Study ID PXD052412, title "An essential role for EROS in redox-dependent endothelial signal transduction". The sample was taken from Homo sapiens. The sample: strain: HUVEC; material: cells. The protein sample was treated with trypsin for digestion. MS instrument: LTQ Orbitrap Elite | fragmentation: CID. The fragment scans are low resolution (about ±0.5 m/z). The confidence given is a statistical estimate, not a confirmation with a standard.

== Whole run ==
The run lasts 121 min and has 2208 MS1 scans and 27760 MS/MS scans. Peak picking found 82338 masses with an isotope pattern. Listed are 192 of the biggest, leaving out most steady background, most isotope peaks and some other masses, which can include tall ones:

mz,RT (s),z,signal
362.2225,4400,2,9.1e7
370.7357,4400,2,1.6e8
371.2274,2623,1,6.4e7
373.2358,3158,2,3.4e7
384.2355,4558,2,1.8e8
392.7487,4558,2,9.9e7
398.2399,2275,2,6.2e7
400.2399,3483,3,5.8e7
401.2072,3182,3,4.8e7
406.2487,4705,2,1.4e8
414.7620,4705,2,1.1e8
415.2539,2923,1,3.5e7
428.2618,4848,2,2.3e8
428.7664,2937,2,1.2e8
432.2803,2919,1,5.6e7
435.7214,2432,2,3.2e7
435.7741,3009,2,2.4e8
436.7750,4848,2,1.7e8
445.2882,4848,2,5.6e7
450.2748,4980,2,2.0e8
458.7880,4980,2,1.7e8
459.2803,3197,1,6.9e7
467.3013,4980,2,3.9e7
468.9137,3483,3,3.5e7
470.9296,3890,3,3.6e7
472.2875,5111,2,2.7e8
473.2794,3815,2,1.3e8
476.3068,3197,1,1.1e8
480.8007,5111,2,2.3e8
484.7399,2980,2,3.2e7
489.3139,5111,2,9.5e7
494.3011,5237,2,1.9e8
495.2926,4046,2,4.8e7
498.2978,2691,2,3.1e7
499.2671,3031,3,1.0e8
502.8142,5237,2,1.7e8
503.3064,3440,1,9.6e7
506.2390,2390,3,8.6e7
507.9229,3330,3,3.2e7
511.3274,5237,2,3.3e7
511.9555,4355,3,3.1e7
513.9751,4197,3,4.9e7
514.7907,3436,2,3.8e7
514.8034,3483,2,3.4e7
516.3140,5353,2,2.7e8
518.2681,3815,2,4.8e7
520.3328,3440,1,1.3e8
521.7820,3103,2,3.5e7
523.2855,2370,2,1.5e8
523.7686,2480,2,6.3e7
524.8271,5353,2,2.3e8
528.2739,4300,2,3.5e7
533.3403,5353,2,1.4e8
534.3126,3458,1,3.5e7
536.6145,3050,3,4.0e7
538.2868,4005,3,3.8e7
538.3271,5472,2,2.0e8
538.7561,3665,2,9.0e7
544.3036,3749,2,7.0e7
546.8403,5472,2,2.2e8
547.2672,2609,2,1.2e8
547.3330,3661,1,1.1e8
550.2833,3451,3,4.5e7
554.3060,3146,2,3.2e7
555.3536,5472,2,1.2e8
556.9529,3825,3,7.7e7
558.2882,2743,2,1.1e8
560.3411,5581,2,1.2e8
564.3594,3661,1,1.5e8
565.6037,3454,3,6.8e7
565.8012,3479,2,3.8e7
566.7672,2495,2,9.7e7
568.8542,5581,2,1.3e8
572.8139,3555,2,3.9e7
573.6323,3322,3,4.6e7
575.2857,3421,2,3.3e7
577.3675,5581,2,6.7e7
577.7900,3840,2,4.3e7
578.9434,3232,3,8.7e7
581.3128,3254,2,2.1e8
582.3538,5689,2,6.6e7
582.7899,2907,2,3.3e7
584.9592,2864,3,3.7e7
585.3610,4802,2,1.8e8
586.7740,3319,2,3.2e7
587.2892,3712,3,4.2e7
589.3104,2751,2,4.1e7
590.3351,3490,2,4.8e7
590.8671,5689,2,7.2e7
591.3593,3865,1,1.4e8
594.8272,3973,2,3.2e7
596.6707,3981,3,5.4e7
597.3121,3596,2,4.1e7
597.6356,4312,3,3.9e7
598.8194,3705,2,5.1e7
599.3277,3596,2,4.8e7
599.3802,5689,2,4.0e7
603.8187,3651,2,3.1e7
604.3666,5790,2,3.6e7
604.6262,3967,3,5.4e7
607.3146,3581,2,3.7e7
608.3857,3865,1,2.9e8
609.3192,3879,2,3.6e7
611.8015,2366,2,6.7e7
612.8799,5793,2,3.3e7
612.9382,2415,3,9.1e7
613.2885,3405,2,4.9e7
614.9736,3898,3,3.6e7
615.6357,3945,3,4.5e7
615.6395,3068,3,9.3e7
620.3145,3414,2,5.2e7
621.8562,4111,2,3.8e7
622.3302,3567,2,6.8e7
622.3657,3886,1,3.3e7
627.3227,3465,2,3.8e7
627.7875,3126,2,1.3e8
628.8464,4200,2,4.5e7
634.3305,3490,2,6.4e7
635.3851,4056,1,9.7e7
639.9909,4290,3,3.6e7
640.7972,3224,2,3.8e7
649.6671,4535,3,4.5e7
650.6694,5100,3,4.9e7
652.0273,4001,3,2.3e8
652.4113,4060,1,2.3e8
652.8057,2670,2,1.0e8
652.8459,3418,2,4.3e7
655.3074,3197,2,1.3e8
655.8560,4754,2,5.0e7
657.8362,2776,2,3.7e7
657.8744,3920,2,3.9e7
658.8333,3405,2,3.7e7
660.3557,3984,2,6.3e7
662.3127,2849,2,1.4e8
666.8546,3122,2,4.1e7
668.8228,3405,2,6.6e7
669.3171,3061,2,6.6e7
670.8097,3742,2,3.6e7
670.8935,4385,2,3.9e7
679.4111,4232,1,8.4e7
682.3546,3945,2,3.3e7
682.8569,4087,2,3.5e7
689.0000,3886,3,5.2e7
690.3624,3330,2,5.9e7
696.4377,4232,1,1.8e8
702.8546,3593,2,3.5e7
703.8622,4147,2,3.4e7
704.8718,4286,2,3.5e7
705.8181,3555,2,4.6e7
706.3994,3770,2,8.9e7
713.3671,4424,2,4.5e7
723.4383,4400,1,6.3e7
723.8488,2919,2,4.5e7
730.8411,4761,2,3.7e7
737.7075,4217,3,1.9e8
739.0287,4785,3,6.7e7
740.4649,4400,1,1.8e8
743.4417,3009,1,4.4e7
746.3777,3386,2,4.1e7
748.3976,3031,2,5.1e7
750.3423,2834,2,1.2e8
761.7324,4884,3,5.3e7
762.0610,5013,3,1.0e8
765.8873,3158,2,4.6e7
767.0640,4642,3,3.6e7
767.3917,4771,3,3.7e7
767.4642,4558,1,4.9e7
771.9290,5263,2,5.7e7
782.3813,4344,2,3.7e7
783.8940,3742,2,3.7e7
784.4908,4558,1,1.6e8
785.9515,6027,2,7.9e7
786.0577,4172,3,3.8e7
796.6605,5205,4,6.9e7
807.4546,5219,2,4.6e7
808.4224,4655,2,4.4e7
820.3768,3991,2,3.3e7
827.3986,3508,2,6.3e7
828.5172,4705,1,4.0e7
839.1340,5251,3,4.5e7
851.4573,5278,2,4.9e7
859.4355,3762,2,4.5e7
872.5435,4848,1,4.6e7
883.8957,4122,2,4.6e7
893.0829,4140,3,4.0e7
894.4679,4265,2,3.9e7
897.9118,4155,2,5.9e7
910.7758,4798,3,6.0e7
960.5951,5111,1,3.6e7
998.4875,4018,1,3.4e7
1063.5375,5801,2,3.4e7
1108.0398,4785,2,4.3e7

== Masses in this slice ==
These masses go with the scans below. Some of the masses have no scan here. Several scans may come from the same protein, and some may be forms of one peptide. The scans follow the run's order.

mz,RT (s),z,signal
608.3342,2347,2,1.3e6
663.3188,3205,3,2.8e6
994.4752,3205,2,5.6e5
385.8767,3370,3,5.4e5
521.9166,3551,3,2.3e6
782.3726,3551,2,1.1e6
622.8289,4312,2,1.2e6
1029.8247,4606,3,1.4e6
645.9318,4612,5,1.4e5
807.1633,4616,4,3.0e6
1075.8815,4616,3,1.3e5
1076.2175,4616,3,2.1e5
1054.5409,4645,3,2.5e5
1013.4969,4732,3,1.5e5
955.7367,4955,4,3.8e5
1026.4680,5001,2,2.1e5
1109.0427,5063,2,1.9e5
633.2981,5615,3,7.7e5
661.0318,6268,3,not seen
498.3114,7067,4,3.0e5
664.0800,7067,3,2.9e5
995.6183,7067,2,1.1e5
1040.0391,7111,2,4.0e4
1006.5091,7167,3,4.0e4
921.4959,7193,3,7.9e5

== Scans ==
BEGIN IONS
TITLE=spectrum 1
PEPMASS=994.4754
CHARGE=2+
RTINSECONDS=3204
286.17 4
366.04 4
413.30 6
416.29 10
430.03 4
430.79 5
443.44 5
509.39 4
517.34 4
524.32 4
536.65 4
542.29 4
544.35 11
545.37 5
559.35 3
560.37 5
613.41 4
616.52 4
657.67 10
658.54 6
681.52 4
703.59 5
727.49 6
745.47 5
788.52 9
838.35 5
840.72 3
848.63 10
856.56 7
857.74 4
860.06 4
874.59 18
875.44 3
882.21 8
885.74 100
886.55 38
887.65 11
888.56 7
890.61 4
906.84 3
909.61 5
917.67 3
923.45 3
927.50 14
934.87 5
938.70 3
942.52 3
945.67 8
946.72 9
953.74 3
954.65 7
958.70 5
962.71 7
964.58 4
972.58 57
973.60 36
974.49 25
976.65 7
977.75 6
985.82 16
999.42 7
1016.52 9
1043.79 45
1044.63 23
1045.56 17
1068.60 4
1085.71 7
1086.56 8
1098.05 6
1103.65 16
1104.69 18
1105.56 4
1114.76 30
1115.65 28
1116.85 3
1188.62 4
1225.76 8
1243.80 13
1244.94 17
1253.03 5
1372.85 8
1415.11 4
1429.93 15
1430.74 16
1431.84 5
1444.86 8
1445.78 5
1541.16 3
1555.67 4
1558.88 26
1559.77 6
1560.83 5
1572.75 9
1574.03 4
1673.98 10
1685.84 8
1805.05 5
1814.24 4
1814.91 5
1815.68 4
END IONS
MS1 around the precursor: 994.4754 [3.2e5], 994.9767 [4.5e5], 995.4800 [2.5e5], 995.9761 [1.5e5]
Annotation: b4-17 413.30 | y3 416.29 | b5-17 542.29 | y4 544.35 | y4 M+1 545.37 | b5 559.35 | b6 616.52 | y5 657.67 | y5 M+1 658.54 | b7-18 727.49 | b7 745.47 | y6 788.52 | b8-18 856.56 | b8-18 M+1 857.74 | b8 874.59 | b8 M+1 875.44 | y7 885.74 | y7 M+1 886.55 | b9-18 927.50 | b9 945.67 | y8-18 954.65 | y8 972.58 | y8 M+1 973.60 | precursor-18(2+) 985.82 | b10-17 999.42 | b10 1016.52 | y9 1043.79 | y9 M+1 1044.63 | b11-18 1085.71 | b11-17 1086.56 | b11 1103.65 | y10 1114.76 | y11-18 1225.76 | y11 1243.80 | y12 1372.85 | y13 1429.93 | y13 M+1 1430.74 | b14 1444.86 | b14 M+1 1445.78 | y14 1558.88 | y14 M+1 1559.77 | b15 1572.75 | y15 1673.98 | b16 1685.84
Peptide call: GKEDEGEEAASPMLQIQR (0.99)

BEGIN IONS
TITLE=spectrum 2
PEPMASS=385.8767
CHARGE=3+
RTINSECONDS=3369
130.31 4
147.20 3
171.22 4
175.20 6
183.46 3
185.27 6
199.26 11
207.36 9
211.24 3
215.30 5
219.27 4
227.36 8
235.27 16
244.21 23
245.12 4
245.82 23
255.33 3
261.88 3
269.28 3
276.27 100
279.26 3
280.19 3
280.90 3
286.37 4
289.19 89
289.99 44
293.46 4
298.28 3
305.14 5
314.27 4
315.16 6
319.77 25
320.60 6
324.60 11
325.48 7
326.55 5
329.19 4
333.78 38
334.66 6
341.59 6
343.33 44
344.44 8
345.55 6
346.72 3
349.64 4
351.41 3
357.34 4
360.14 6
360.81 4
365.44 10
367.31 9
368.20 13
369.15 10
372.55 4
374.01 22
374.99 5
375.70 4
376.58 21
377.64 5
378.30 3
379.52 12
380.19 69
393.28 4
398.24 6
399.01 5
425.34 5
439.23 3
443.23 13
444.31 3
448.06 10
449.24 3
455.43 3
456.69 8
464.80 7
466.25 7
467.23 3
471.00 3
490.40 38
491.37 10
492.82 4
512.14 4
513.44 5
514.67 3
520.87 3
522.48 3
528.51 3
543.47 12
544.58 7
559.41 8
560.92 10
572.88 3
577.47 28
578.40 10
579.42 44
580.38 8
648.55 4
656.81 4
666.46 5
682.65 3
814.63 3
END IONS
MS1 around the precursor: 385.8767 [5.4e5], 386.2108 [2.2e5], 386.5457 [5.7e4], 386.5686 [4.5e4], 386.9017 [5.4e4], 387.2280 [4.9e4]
Annotation: y1 175.20 | b2 244.21 | b5(2+) 289.19 | b6(2+) 324.60 | b7(2+) 368.20 | precursor-18(3+) 380.19 | y8(2+) 456.69 | b5-18 559.41 | b5 577.47 | b5 M+1 578.40 | y5 579.42 | y5 M+1 580.38 | b6 648.55
Peptide call: KDSVFASFVR (0.85); else other (0.15)

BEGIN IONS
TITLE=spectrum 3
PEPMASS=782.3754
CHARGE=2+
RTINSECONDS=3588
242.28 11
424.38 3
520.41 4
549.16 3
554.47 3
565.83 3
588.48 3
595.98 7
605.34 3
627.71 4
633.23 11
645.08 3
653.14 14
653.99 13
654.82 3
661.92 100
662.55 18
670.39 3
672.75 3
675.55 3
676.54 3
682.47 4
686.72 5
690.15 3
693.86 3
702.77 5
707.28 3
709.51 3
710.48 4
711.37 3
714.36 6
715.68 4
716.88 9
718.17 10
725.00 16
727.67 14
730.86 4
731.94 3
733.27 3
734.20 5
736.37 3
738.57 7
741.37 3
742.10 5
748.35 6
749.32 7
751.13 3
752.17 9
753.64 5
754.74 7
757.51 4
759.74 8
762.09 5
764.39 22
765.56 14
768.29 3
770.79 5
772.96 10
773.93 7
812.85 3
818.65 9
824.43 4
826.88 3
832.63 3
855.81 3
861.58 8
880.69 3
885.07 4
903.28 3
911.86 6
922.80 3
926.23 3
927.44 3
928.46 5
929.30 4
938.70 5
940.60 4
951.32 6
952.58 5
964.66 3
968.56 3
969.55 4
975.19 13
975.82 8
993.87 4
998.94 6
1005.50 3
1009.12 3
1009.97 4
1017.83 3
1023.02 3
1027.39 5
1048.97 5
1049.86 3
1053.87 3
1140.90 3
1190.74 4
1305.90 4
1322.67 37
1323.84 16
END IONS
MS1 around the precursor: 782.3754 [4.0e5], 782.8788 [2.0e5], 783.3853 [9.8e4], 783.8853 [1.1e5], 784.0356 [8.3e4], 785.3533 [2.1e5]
Annotation: b2 242.28 | y3 424.38 | y11-18(2+) 653.14 | y11(2+) 661.92 | y6 709.51 | y7 824.43 | b8 968.56 | y11 1322.67 | y11 M+1 1323.84
Peptide call: LQPTWNDLGDKYN (0.95)

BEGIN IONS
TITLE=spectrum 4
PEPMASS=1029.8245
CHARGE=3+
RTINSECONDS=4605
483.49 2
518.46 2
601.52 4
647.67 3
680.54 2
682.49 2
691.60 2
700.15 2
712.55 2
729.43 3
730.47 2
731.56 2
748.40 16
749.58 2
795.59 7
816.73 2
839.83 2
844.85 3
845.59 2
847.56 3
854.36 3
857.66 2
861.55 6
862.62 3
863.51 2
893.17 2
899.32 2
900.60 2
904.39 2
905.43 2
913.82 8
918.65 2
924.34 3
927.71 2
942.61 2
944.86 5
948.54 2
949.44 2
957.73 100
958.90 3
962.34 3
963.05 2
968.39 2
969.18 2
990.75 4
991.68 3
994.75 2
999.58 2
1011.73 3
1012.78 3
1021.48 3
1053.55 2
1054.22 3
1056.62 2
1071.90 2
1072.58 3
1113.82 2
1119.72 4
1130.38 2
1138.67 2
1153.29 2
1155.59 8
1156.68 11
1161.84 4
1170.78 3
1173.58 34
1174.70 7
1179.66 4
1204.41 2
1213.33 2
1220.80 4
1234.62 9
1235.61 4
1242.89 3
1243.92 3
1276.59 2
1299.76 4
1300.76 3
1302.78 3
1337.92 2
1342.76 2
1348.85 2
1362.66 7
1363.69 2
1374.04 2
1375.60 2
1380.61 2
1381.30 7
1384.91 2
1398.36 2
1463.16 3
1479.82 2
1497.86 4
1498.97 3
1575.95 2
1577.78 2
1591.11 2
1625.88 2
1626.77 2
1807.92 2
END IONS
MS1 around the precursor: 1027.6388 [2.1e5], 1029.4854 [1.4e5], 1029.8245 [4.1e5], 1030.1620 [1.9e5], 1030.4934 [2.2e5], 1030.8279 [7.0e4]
Annotation: b6 729.43 | y6 748.40 | y13(2+) 795.59 | y7 861.55 | y7 M+1 862.62 | y16(2+) 957.73 | y8 990.75 | y8 M+1 991.68 | b19(2+) 1113.82 | y9 1119.72 | b10-18 1155.59 | b10-17 1156.68 | b10 1173.58 | b10 M+1 1174.70 | y20(2+) 1179.66 | b21(2+) 1220.80 | y10 1234.62 | y10 M+1 1235.61 | y11 1362.66 | y11 M+1 1363.69 | b13 1497.86 | b13 M+1 1498.97
Peptide call: NLVSWESQTQPQVQVQDEEITEDDLR via the M+1 peak (0.90)

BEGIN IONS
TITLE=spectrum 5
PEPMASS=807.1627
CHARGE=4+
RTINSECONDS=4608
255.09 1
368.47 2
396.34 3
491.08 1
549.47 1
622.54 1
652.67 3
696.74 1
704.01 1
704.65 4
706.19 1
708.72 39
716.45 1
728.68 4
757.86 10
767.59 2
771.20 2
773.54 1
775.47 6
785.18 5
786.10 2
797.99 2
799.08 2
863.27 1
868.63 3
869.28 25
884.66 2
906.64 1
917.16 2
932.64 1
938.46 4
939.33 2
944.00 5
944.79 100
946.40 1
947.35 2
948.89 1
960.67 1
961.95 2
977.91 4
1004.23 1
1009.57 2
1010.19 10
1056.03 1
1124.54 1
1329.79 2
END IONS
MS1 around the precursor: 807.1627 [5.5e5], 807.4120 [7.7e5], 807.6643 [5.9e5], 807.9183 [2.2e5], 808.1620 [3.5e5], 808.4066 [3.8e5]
Annotation: a5 368.47 | b5 396.34 | y14(2+) 728.68 | y17(2+) 884.66 | b10 944.79
Peptide call: AGAPVPEPPKEEQQQALEQFAAAAAHSTPVR (0.90)

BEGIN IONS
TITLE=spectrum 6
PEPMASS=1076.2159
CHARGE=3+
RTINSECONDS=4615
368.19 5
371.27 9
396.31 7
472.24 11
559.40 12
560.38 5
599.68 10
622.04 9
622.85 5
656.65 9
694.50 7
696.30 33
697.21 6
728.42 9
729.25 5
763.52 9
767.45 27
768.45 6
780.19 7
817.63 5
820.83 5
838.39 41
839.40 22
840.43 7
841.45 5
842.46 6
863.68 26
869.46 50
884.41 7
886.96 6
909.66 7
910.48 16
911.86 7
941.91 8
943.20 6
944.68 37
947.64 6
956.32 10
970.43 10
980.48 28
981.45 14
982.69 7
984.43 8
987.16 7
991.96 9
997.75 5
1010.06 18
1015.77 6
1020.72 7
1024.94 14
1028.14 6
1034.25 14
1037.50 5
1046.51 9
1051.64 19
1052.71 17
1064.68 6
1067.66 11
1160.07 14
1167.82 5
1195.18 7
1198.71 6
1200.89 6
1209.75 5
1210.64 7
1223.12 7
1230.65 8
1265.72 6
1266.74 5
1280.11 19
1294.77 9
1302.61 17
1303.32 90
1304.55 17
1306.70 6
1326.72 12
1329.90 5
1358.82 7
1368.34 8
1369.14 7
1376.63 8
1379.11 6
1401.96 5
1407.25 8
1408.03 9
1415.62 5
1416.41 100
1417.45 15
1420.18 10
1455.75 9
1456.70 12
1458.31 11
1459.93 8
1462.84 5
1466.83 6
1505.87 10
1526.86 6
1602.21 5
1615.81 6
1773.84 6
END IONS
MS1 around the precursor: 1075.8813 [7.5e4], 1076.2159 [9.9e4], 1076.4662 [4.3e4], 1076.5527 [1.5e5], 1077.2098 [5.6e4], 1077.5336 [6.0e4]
Annotation: y3 371.27 | b5 396.31 | y4 472.24 | y5 559.40 | y5 M+1 560.38 | y6 696.30 | y6 M+1 697.21 | y14(2+) 728.42 | y7 767.45 | y7 M+1 768.45 | y8 838.39 | y8 M+1 839.40 | y9 909.66 | b10 944.68 | y10 980.48 | y10 M+1 981.45 | y11 1051.64 | y12 1198.71 | b25(2+) 1265.72 | y24(2+) or a13 1302.61 | y13 1326.72 | y14 1455.75
Peptide call: AGAPVPEPPKEEQQQALEQFAAAAAHSTPVR via the M+1 peak (0.45); else AGAPVPEPPKEEQQ[+0.9840]QALEQFAAAAAHSTPVR (0.20); else AGAPVPEPPKEEQ[+0.9840]QQALEQFAAAAAHSTPVR (0.15); else other (0.20)

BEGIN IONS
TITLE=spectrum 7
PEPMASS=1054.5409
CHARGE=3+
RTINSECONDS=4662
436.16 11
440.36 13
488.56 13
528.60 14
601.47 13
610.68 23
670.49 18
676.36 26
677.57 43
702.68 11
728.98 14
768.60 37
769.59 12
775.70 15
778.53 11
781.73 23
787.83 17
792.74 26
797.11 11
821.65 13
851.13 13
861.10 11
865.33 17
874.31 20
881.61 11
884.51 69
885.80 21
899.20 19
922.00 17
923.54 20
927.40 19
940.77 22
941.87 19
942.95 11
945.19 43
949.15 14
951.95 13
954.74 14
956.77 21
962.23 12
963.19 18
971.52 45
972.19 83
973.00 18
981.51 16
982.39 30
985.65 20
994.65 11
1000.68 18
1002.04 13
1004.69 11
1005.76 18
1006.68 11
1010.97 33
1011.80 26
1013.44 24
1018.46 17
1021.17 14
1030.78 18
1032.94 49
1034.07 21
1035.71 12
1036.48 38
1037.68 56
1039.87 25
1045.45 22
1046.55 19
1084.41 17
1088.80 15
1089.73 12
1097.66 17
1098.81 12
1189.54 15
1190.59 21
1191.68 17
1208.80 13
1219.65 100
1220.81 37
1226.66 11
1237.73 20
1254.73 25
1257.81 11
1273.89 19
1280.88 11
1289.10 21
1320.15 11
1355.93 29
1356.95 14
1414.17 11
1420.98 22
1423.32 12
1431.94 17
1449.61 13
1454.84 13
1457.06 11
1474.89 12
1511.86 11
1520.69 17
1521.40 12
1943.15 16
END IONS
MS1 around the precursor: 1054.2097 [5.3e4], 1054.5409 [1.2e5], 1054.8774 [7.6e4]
Annotation: y12(2+) 610.68 | y7 768.60 | y7 M+1 769.59 | b15(2+) 778.53 | b7 781.73 | b18(2+) 922.00 | b19(2+) 971.52 | y9 994.65 | b22(2+) 1084.41 | b10 1088.80 | b10 M+1 1089.73 | y12 1219.65 | y12 M+1 1220.81
Peptide call: HISPAFQPPLPPTDGSTVVPAGPEPPPQSSR via the M+1 peak (0.50); else other (0.50)

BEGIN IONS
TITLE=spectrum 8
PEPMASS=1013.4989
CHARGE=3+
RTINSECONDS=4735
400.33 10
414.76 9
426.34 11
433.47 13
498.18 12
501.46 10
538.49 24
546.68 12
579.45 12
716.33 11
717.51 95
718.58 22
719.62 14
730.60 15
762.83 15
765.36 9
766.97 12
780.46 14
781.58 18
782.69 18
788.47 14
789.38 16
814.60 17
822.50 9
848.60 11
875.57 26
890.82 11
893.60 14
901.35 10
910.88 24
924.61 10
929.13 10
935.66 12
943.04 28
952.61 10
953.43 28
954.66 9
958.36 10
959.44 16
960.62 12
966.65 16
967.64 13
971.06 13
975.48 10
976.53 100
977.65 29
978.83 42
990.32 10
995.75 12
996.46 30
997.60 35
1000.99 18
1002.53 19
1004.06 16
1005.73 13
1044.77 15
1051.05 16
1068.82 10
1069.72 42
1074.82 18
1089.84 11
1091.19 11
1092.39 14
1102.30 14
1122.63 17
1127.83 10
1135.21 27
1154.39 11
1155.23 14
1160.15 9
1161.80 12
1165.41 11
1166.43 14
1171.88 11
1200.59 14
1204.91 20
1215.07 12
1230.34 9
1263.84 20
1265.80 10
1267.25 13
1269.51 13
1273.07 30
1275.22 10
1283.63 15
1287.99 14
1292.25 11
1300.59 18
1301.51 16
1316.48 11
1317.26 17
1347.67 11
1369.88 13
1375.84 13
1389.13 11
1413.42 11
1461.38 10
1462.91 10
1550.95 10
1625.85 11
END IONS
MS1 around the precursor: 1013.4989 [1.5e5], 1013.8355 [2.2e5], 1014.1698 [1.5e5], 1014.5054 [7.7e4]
Annotation: y7 717.51 | y7 M+1 718.58 | y8 788.47 | y9 875.57 | b11 953.43 | b21(2+) 975.48 | y10 976.53 | y10 M+1 977.65 | y11 1089.84 | b25(2+) 1161.80 | y14 1375.84 | b16 1462.91
Peptide call: FSGFGSGAGGKPLEGLSNGNN[+0.9840]ITSAPPFASAK (0.35); else FSGFGSGAGGKPLEGLSN[+0.9840]GNNITSAPPFASAK (0.35); else FSGFGSGAGGKPLEGLSNGN[+0.9840]NITSAPPFASAK (0.15)
Same sequence; the site is what is uncertain.

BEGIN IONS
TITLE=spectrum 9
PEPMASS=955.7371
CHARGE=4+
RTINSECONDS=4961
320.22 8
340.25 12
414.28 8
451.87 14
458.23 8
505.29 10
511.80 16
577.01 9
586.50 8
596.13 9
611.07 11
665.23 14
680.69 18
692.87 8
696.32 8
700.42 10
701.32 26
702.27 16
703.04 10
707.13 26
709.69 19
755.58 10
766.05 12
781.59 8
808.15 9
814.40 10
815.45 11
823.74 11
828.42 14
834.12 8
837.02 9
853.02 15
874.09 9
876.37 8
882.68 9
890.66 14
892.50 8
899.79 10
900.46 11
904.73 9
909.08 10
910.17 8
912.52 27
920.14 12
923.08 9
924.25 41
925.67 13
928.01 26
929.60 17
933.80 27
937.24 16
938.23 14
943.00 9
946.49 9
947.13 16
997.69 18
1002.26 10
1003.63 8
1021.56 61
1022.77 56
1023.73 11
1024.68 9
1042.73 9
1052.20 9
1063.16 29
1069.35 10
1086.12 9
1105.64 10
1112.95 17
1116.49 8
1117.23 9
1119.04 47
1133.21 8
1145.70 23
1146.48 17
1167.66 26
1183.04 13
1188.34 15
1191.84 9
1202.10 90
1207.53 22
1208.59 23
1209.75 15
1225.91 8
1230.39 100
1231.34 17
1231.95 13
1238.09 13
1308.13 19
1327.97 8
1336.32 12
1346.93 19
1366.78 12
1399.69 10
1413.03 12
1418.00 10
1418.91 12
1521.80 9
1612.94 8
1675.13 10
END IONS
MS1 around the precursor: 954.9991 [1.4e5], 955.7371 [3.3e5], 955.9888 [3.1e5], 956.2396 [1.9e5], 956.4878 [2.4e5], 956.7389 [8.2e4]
Annotation: b3 320.22 | b10(2+) 586.50 | y6 696.32 | b12(2+) 707.13 | b13(2+) 755.58 | y15(2+) 766.05 | b16(2+) 909.08 | y8 924.25 | b8 946.49 | y21(2+) 1002.26 | y9-18 or b30(3+) 1003.63 | y9 1021.56 | y32(3+) 1086.12 | b21(2+) 1116.49 | b23(2+) 1202.10 | b24(2+) 1230.39 | b28(2+) or y14-18 1399.69
Peptide call: GDFFPPERPQQLPHGLGGIGMGLGPGGQPIDANHLNK via the M+1 peak (0.85); else other (0.15)

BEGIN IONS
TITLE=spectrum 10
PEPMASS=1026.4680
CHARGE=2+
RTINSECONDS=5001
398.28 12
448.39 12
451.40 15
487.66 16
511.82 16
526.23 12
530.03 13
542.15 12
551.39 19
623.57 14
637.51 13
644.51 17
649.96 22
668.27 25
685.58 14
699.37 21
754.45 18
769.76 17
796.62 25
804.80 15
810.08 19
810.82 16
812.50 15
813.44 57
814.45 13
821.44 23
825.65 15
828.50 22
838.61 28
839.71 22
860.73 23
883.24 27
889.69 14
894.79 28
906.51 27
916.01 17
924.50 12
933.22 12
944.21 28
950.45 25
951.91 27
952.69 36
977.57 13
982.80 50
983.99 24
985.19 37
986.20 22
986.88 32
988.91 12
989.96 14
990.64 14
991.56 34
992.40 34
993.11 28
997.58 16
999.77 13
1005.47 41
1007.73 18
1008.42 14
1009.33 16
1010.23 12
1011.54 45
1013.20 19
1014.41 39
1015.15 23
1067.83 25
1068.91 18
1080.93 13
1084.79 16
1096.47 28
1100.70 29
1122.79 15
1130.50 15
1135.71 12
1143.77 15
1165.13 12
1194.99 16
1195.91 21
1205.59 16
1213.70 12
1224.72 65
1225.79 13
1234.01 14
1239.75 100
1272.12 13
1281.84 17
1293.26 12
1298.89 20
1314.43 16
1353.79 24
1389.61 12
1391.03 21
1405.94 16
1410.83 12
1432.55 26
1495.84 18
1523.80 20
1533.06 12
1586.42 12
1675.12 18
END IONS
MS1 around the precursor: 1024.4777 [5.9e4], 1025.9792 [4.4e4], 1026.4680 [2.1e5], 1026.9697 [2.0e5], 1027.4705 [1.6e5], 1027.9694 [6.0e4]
Annotation: b6 699.37 | b7 813.44 | b7 M+1 814.45 | y7 828.50 | y8 1014.41 | b10 1224.72 | b10 M+1 1225.79 | y10 1239.75 | b11 1281.84 | y11 1353.79 | b12 1410.83
Peptide call: VIDEELNPQWGETYEVM (0.50); else other (0.50)

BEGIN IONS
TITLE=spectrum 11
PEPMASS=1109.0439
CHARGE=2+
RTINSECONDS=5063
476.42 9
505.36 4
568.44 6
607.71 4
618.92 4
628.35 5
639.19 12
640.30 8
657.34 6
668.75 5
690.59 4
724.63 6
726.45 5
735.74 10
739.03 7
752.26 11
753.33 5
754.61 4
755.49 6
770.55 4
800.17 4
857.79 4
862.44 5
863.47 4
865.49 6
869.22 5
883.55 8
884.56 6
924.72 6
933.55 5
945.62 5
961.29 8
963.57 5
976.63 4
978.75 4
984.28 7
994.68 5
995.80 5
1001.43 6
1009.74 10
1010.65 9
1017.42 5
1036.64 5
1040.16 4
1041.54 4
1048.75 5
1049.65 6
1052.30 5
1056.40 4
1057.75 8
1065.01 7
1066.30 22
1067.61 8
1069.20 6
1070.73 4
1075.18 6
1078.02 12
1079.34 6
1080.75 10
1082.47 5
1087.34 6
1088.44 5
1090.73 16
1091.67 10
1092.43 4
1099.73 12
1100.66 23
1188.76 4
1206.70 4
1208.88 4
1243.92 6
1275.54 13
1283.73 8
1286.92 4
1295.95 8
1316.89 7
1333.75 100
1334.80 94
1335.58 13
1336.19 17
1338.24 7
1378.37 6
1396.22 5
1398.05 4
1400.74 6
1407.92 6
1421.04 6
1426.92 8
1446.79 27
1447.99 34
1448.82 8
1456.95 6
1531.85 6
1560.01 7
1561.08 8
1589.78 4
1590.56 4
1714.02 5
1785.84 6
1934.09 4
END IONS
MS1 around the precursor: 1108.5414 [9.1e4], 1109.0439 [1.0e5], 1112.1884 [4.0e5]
Annotation: b4-18 476.42 | b5-18 639.19 | b5 657.34 | b6-18 752.26 | b6 770.55 | b7-18 865.49 | b7 883.55 | b8-17 963.57 | y9 1009.74 | y10-18 1090.73 | b10 1208.88 | b11 1295.95 | y12-18 1316.89 | y12 1334.80 | y13 1447.99 | y13 M+1 1448.82 | y14 1561.08 | b15 1714.02 | b17 1934.09
Peptide call: SQYDYILPQ[+0.9840]VSFTAVGYHK (0.95)

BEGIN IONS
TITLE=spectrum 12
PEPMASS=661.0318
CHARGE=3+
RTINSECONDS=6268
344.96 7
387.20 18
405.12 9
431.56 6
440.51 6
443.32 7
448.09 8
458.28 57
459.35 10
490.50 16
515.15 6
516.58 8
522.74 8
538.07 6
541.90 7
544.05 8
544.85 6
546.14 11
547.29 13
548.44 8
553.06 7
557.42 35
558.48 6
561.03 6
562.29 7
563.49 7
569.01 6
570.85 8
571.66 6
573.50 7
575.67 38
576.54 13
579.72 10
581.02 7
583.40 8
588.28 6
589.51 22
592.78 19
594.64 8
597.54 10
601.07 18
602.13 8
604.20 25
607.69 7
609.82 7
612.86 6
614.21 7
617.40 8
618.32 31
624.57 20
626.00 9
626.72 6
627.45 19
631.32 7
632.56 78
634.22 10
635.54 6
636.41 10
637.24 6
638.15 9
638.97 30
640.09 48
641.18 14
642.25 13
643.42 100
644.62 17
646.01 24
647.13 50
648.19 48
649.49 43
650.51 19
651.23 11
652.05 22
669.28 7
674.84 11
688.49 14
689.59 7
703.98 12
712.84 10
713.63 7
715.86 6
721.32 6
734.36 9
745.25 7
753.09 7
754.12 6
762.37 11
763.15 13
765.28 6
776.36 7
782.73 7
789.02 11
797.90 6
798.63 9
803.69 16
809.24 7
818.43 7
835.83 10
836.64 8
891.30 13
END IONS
Annotation: y3 387.20 | y4 458.28 | y4 M+1 459.35 | y5 557.42 | y5 M+1 558.48 | b12(2+) 647.13 | y6 688.49 | y6 M+1 689.59 | b13(2+) 712.84 | y13(2+) 734.36 | b14(2+) 762.37 | y16(2+) 891.30
Peptide call: LSSLIHALDDLDMVAIVR (0.99)

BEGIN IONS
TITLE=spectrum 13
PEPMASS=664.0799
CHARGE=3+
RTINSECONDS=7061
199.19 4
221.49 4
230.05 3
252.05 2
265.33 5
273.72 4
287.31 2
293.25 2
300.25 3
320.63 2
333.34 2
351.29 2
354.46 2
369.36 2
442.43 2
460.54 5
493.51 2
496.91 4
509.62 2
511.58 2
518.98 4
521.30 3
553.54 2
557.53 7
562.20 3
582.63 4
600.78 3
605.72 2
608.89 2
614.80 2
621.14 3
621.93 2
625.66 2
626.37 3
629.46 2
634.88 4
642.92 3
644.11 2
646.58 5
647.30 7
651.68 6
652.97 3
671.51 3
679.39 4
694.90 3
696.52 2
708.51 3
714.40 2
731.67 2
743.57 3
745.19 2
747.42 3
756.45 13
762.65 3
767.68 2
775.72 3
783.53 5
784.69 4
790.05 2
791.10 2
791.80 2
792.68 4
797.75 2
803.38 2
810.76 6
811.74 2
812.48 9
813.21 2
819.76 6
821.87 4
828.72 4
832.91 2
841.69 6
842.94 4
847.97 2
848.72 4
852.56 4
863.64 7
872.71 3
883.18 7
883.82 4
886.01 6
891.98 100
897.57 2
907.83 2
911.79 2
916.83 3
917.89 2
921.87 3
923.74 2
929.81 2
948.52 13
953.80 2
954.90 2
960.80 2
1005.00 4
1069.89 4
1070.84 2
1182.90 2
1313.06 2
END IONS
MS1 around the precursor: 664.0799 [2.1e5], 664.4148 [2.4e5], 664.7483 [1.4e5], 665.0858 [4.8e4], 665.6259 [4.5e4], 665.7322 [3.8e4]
Annotation: b5 521.30 | b7 747.42 | y16(2+) 883.18 | b9 891.98
Peptide call: KPVPVLLGSLLNRVM[+15.9949]LPK (0.90)

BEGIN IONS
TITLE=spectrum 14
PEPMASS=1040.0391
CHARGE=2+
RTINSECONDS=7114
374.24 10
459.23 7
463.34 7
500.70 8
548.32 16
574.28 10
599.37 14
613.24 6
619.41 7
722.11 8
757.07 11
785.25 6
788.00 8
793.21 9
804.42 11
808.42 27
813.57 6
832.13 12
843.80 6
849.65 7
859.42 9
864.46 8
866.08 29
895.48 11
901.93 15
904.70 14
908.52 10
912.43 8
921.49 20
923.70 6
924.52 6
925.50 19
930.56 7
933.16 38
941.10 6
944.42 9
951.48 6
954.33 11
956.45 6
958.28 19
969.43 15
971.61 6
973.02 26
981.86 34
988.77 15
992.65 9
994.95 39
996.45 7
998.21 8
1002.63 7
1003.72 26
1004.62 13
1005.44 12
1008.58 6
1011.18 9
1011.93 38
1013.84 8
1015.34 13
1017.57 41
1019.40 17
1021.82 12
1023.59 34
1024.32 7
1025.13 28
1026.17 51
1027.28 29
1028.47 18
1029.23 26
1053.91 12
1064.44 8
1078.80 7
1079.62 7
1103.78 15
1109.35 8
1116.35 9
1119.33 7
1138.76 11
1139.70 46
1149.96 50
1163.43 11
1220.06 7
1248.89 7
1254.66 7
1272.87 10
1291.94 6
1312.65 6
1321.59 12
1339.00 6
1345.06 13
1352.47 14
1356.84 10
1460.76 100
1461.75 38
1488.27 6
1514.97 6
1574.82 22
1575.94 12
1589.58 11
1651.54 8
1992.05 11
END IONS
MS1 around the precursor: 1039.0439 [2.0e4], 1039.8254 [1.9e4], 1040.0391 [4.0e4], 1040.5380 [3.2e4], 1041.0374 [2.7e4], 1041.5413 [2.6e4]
Annotation: y3 374.24 | y5 548.32 | b5 619.41 | y14(2+) 788.00 | y7 808.42 | b8-18 912.43 | y8 921.49 | b8 930.56 | b11-17 1254.66 | y13 1460.76 | y13 M+1 1461.75 | y14 1574.82 | y14 M+1 1575.94
Peptide call: EDFLNPDVLDIFISSVQK (0.90)

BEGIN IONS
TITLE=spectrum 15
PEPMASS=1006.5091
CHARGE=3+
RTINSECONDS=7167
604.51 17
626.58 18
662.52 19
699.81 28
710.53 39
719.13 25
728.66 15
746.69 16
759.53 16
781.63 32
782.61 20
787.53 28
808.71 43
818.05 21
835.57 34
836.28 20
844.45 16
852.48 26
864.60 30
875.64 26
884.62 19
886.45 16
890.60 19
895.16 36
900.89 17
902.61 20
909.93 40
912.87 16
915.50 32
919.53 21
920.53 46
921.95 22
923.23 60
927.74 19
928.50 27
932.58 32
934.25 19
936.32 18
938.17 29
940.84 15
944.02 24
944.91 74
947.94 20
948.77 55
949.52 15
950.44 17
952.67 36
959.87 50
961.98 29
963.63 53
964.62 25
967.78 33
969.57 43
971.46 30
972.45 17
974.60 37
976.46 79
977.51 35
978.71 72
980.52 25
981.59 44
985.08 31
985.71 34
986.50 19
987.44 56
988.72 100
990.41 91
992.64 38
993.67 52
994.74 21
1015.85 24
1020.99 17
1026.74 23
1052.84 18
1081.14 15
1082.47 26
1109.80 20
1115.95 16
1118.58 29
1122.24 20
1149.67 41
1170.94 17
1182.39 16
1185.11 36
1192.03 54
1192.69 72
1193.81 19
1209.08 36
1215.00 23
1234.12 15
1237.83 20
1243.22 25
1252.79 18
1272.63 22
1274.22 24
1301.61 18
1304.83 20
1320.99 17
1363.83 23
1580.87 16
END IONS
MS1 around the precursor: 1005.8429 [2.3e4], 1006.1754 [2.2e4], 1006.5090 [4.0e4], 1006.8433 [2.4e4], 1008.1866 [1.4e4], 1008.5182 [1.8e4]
Annotation: b6-18 662.52 | b13(2+) 728.66 | b7 or y13(2+) 781.63 | b19(2+) 1052.84 | b21(2+) 1185.11
Peptide call: LIPSLRTYAEPLTAAMVEFYTMSQER (0.90)

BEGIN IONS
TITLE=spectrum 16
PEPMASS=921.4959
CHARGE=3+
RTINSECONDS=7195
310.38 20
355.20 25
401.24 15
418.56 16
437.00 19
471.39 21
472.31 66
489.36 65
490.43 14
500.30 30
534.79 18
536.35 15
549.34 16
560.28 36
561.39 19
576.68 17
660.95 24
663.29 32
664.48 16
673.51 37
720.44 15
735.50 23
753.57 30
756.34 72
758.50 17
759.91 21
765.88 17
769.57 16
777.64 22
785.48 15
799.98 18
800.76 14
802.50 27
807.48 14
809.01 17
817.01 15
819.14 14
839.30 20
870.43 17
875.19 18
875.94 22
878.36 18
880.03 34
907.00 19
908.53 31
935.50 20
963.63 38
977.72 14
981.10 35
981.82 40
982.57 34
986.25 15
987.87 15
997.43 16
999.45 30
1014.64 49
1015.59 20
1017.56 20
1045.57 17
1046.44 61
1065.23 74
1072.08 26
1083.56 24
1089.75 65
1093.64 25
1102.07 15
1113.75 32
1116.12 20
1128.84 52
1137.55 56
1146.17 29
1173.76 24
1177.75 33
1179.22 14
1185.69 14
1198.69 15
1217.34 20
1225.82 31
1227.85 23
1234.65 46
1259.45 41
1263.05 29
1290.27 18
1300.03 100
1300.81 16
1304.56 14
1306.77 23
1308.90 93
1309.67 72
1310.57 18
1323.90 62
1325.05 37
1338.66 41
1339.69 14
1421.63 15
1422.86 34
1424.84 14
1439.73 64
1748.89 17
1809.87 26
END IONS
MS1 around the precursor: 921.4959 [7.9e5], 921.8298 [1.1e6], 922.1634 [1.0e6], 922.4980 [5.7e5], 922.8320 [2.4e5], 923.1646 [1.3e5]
Annotation: b4 401.24 | b5 472.31 | y4 489.36 | y4 M+1 490.43 | y5 560.28 | b13-18(2+) 660.95 | y6 673.51 | b14(2+) 720.44 | b15-18(2+) 759.91 | y14-18(2+) 777.64 | y7-17 785.48 | y7 802.50 | b9-18 870.43 | b17(2+) 875.19 | b19(2+) 981.10 | y18(2+) 981.82 | y9 1014.64 | y9 M+1 1015.59 | b10 1017.56 | b20(2+) 1045.57 | y20(2+) 1089.75 | b21(2+) 1102.07 | y10 1113.75 | b22-18(2+) 1128.84 | b22(2+) 1137.55 | y21(2+) 1146.17 | b24(2+) 1259.45 | y12-17 1306.77 | b25(2+) 1308.90 | y12 1323.90 | y12 M+1 1325.05 | b13 1338.66 | b13 M+1 1339.69 | y13 1424.84 | b14 1439.73 | b17 1748.89
Peptide call: VTLSALDTSESSFTPLVVIELAQDVK (0.99)

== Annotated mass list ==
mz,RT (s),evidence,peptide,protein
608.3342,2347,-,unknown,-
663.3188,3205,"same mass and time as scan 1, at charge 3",GKEDEGEEAASPMLQIQR,DYNC1H1
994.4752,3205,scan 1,GKEDEGEEAASPMLQIQR,DYNC1H1
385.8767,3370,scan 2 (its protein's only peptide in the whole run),KDSVFASFVR,ABCC8 (rests on one peptide)
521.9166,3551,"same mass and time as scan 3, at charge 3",LQPTWNDLGDKYN,TXNDC5
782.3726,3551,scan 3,LQPTWNDLGDKYN,TXNDC5
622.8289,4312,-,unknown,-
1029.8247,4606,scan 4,NLVSWESQTQPQVQVQDEEITEDDLR via the M+1 peak,STX7
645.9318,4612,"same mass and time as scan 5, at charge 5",AGAPVPEPPKEEQQQALEQFAAAAAHSTPVR,EPB41L3
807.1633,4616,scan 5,AGAPVPEPPKEEQQQALEQFAAAAAHSTPVR,EPB41L3
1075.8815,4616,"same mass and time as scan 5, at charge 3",AGAPVPEPPKEEQQQALEQFAAAAAHSTPVR,EPB41L3
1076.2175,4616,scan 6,AGAPVPEPPKEEQQQALEQFAAAAAHSTPVR via the M+1 peak (modification uncertain),EPB41L3
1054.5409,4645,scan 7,HISPAFQPPLPPTDGSTVVPAGPEPPPQSSR via the M+1 peak (uncertain),"ARHGAP17, if the peptide is right"
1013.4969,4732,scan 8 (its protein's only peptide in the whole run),FSGFGSGAGGKPLEGLSNGNN[+0.9840]ITSAPPFASAK (site uncertain),NUP50 (rests on one peptide)
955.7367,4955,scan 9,GDFFPPERPQQLPHGLGGIGMGLGPGGQPIDANHLNK via the M+1 peak,HNRNPM
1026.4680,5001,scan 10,VIDEELNPQWGETYEVM (only a guess),"ESYT1, if the peptide is right"
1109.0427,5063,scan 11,SQYDYILPQ[+0.9840]VSFTAVGYHK,NOMO1 (or a close relative)
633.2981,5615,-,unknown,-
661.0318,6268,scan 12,LSSLIHALDDLDMVAIVR,XRCC5
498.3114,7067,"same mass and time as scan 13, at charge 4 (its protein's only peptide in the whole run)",KPVPVLLGSLLNRVM[+15.9949]LPK,NLRP2 (rests on one peptide)
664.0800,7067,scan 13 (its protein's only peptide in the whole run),KPVPVLLGSLLNRVM[+15.9949]LPK,NLRP2 (rests on one peptide)
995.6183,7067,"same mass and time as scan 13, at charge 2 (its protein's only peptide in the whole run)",KPVPVLLGSLLNRVM[+15.9949]LPK,NLRP2 (rests on one peptide)
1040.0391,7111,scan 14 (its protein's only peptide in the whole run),EDFLNPDVLDIFISSVQK,HPSE (rests on one peptide)
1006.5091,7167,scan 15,LIPSLRTYAEPLTAAMVEFYTMSQER,DYNC1H1
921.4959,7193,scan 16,VTLSALDTSESSFTPLVVIELAQDVK,ANO10

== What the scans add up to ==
- Scans 1 and 15: 2 peptides of Cytoplasmic dynein 1 heavy chain 1 (DYNC1H1, Q14204). These scans cover residues 2400-2417 and 2758-2783 of its 4646 residues.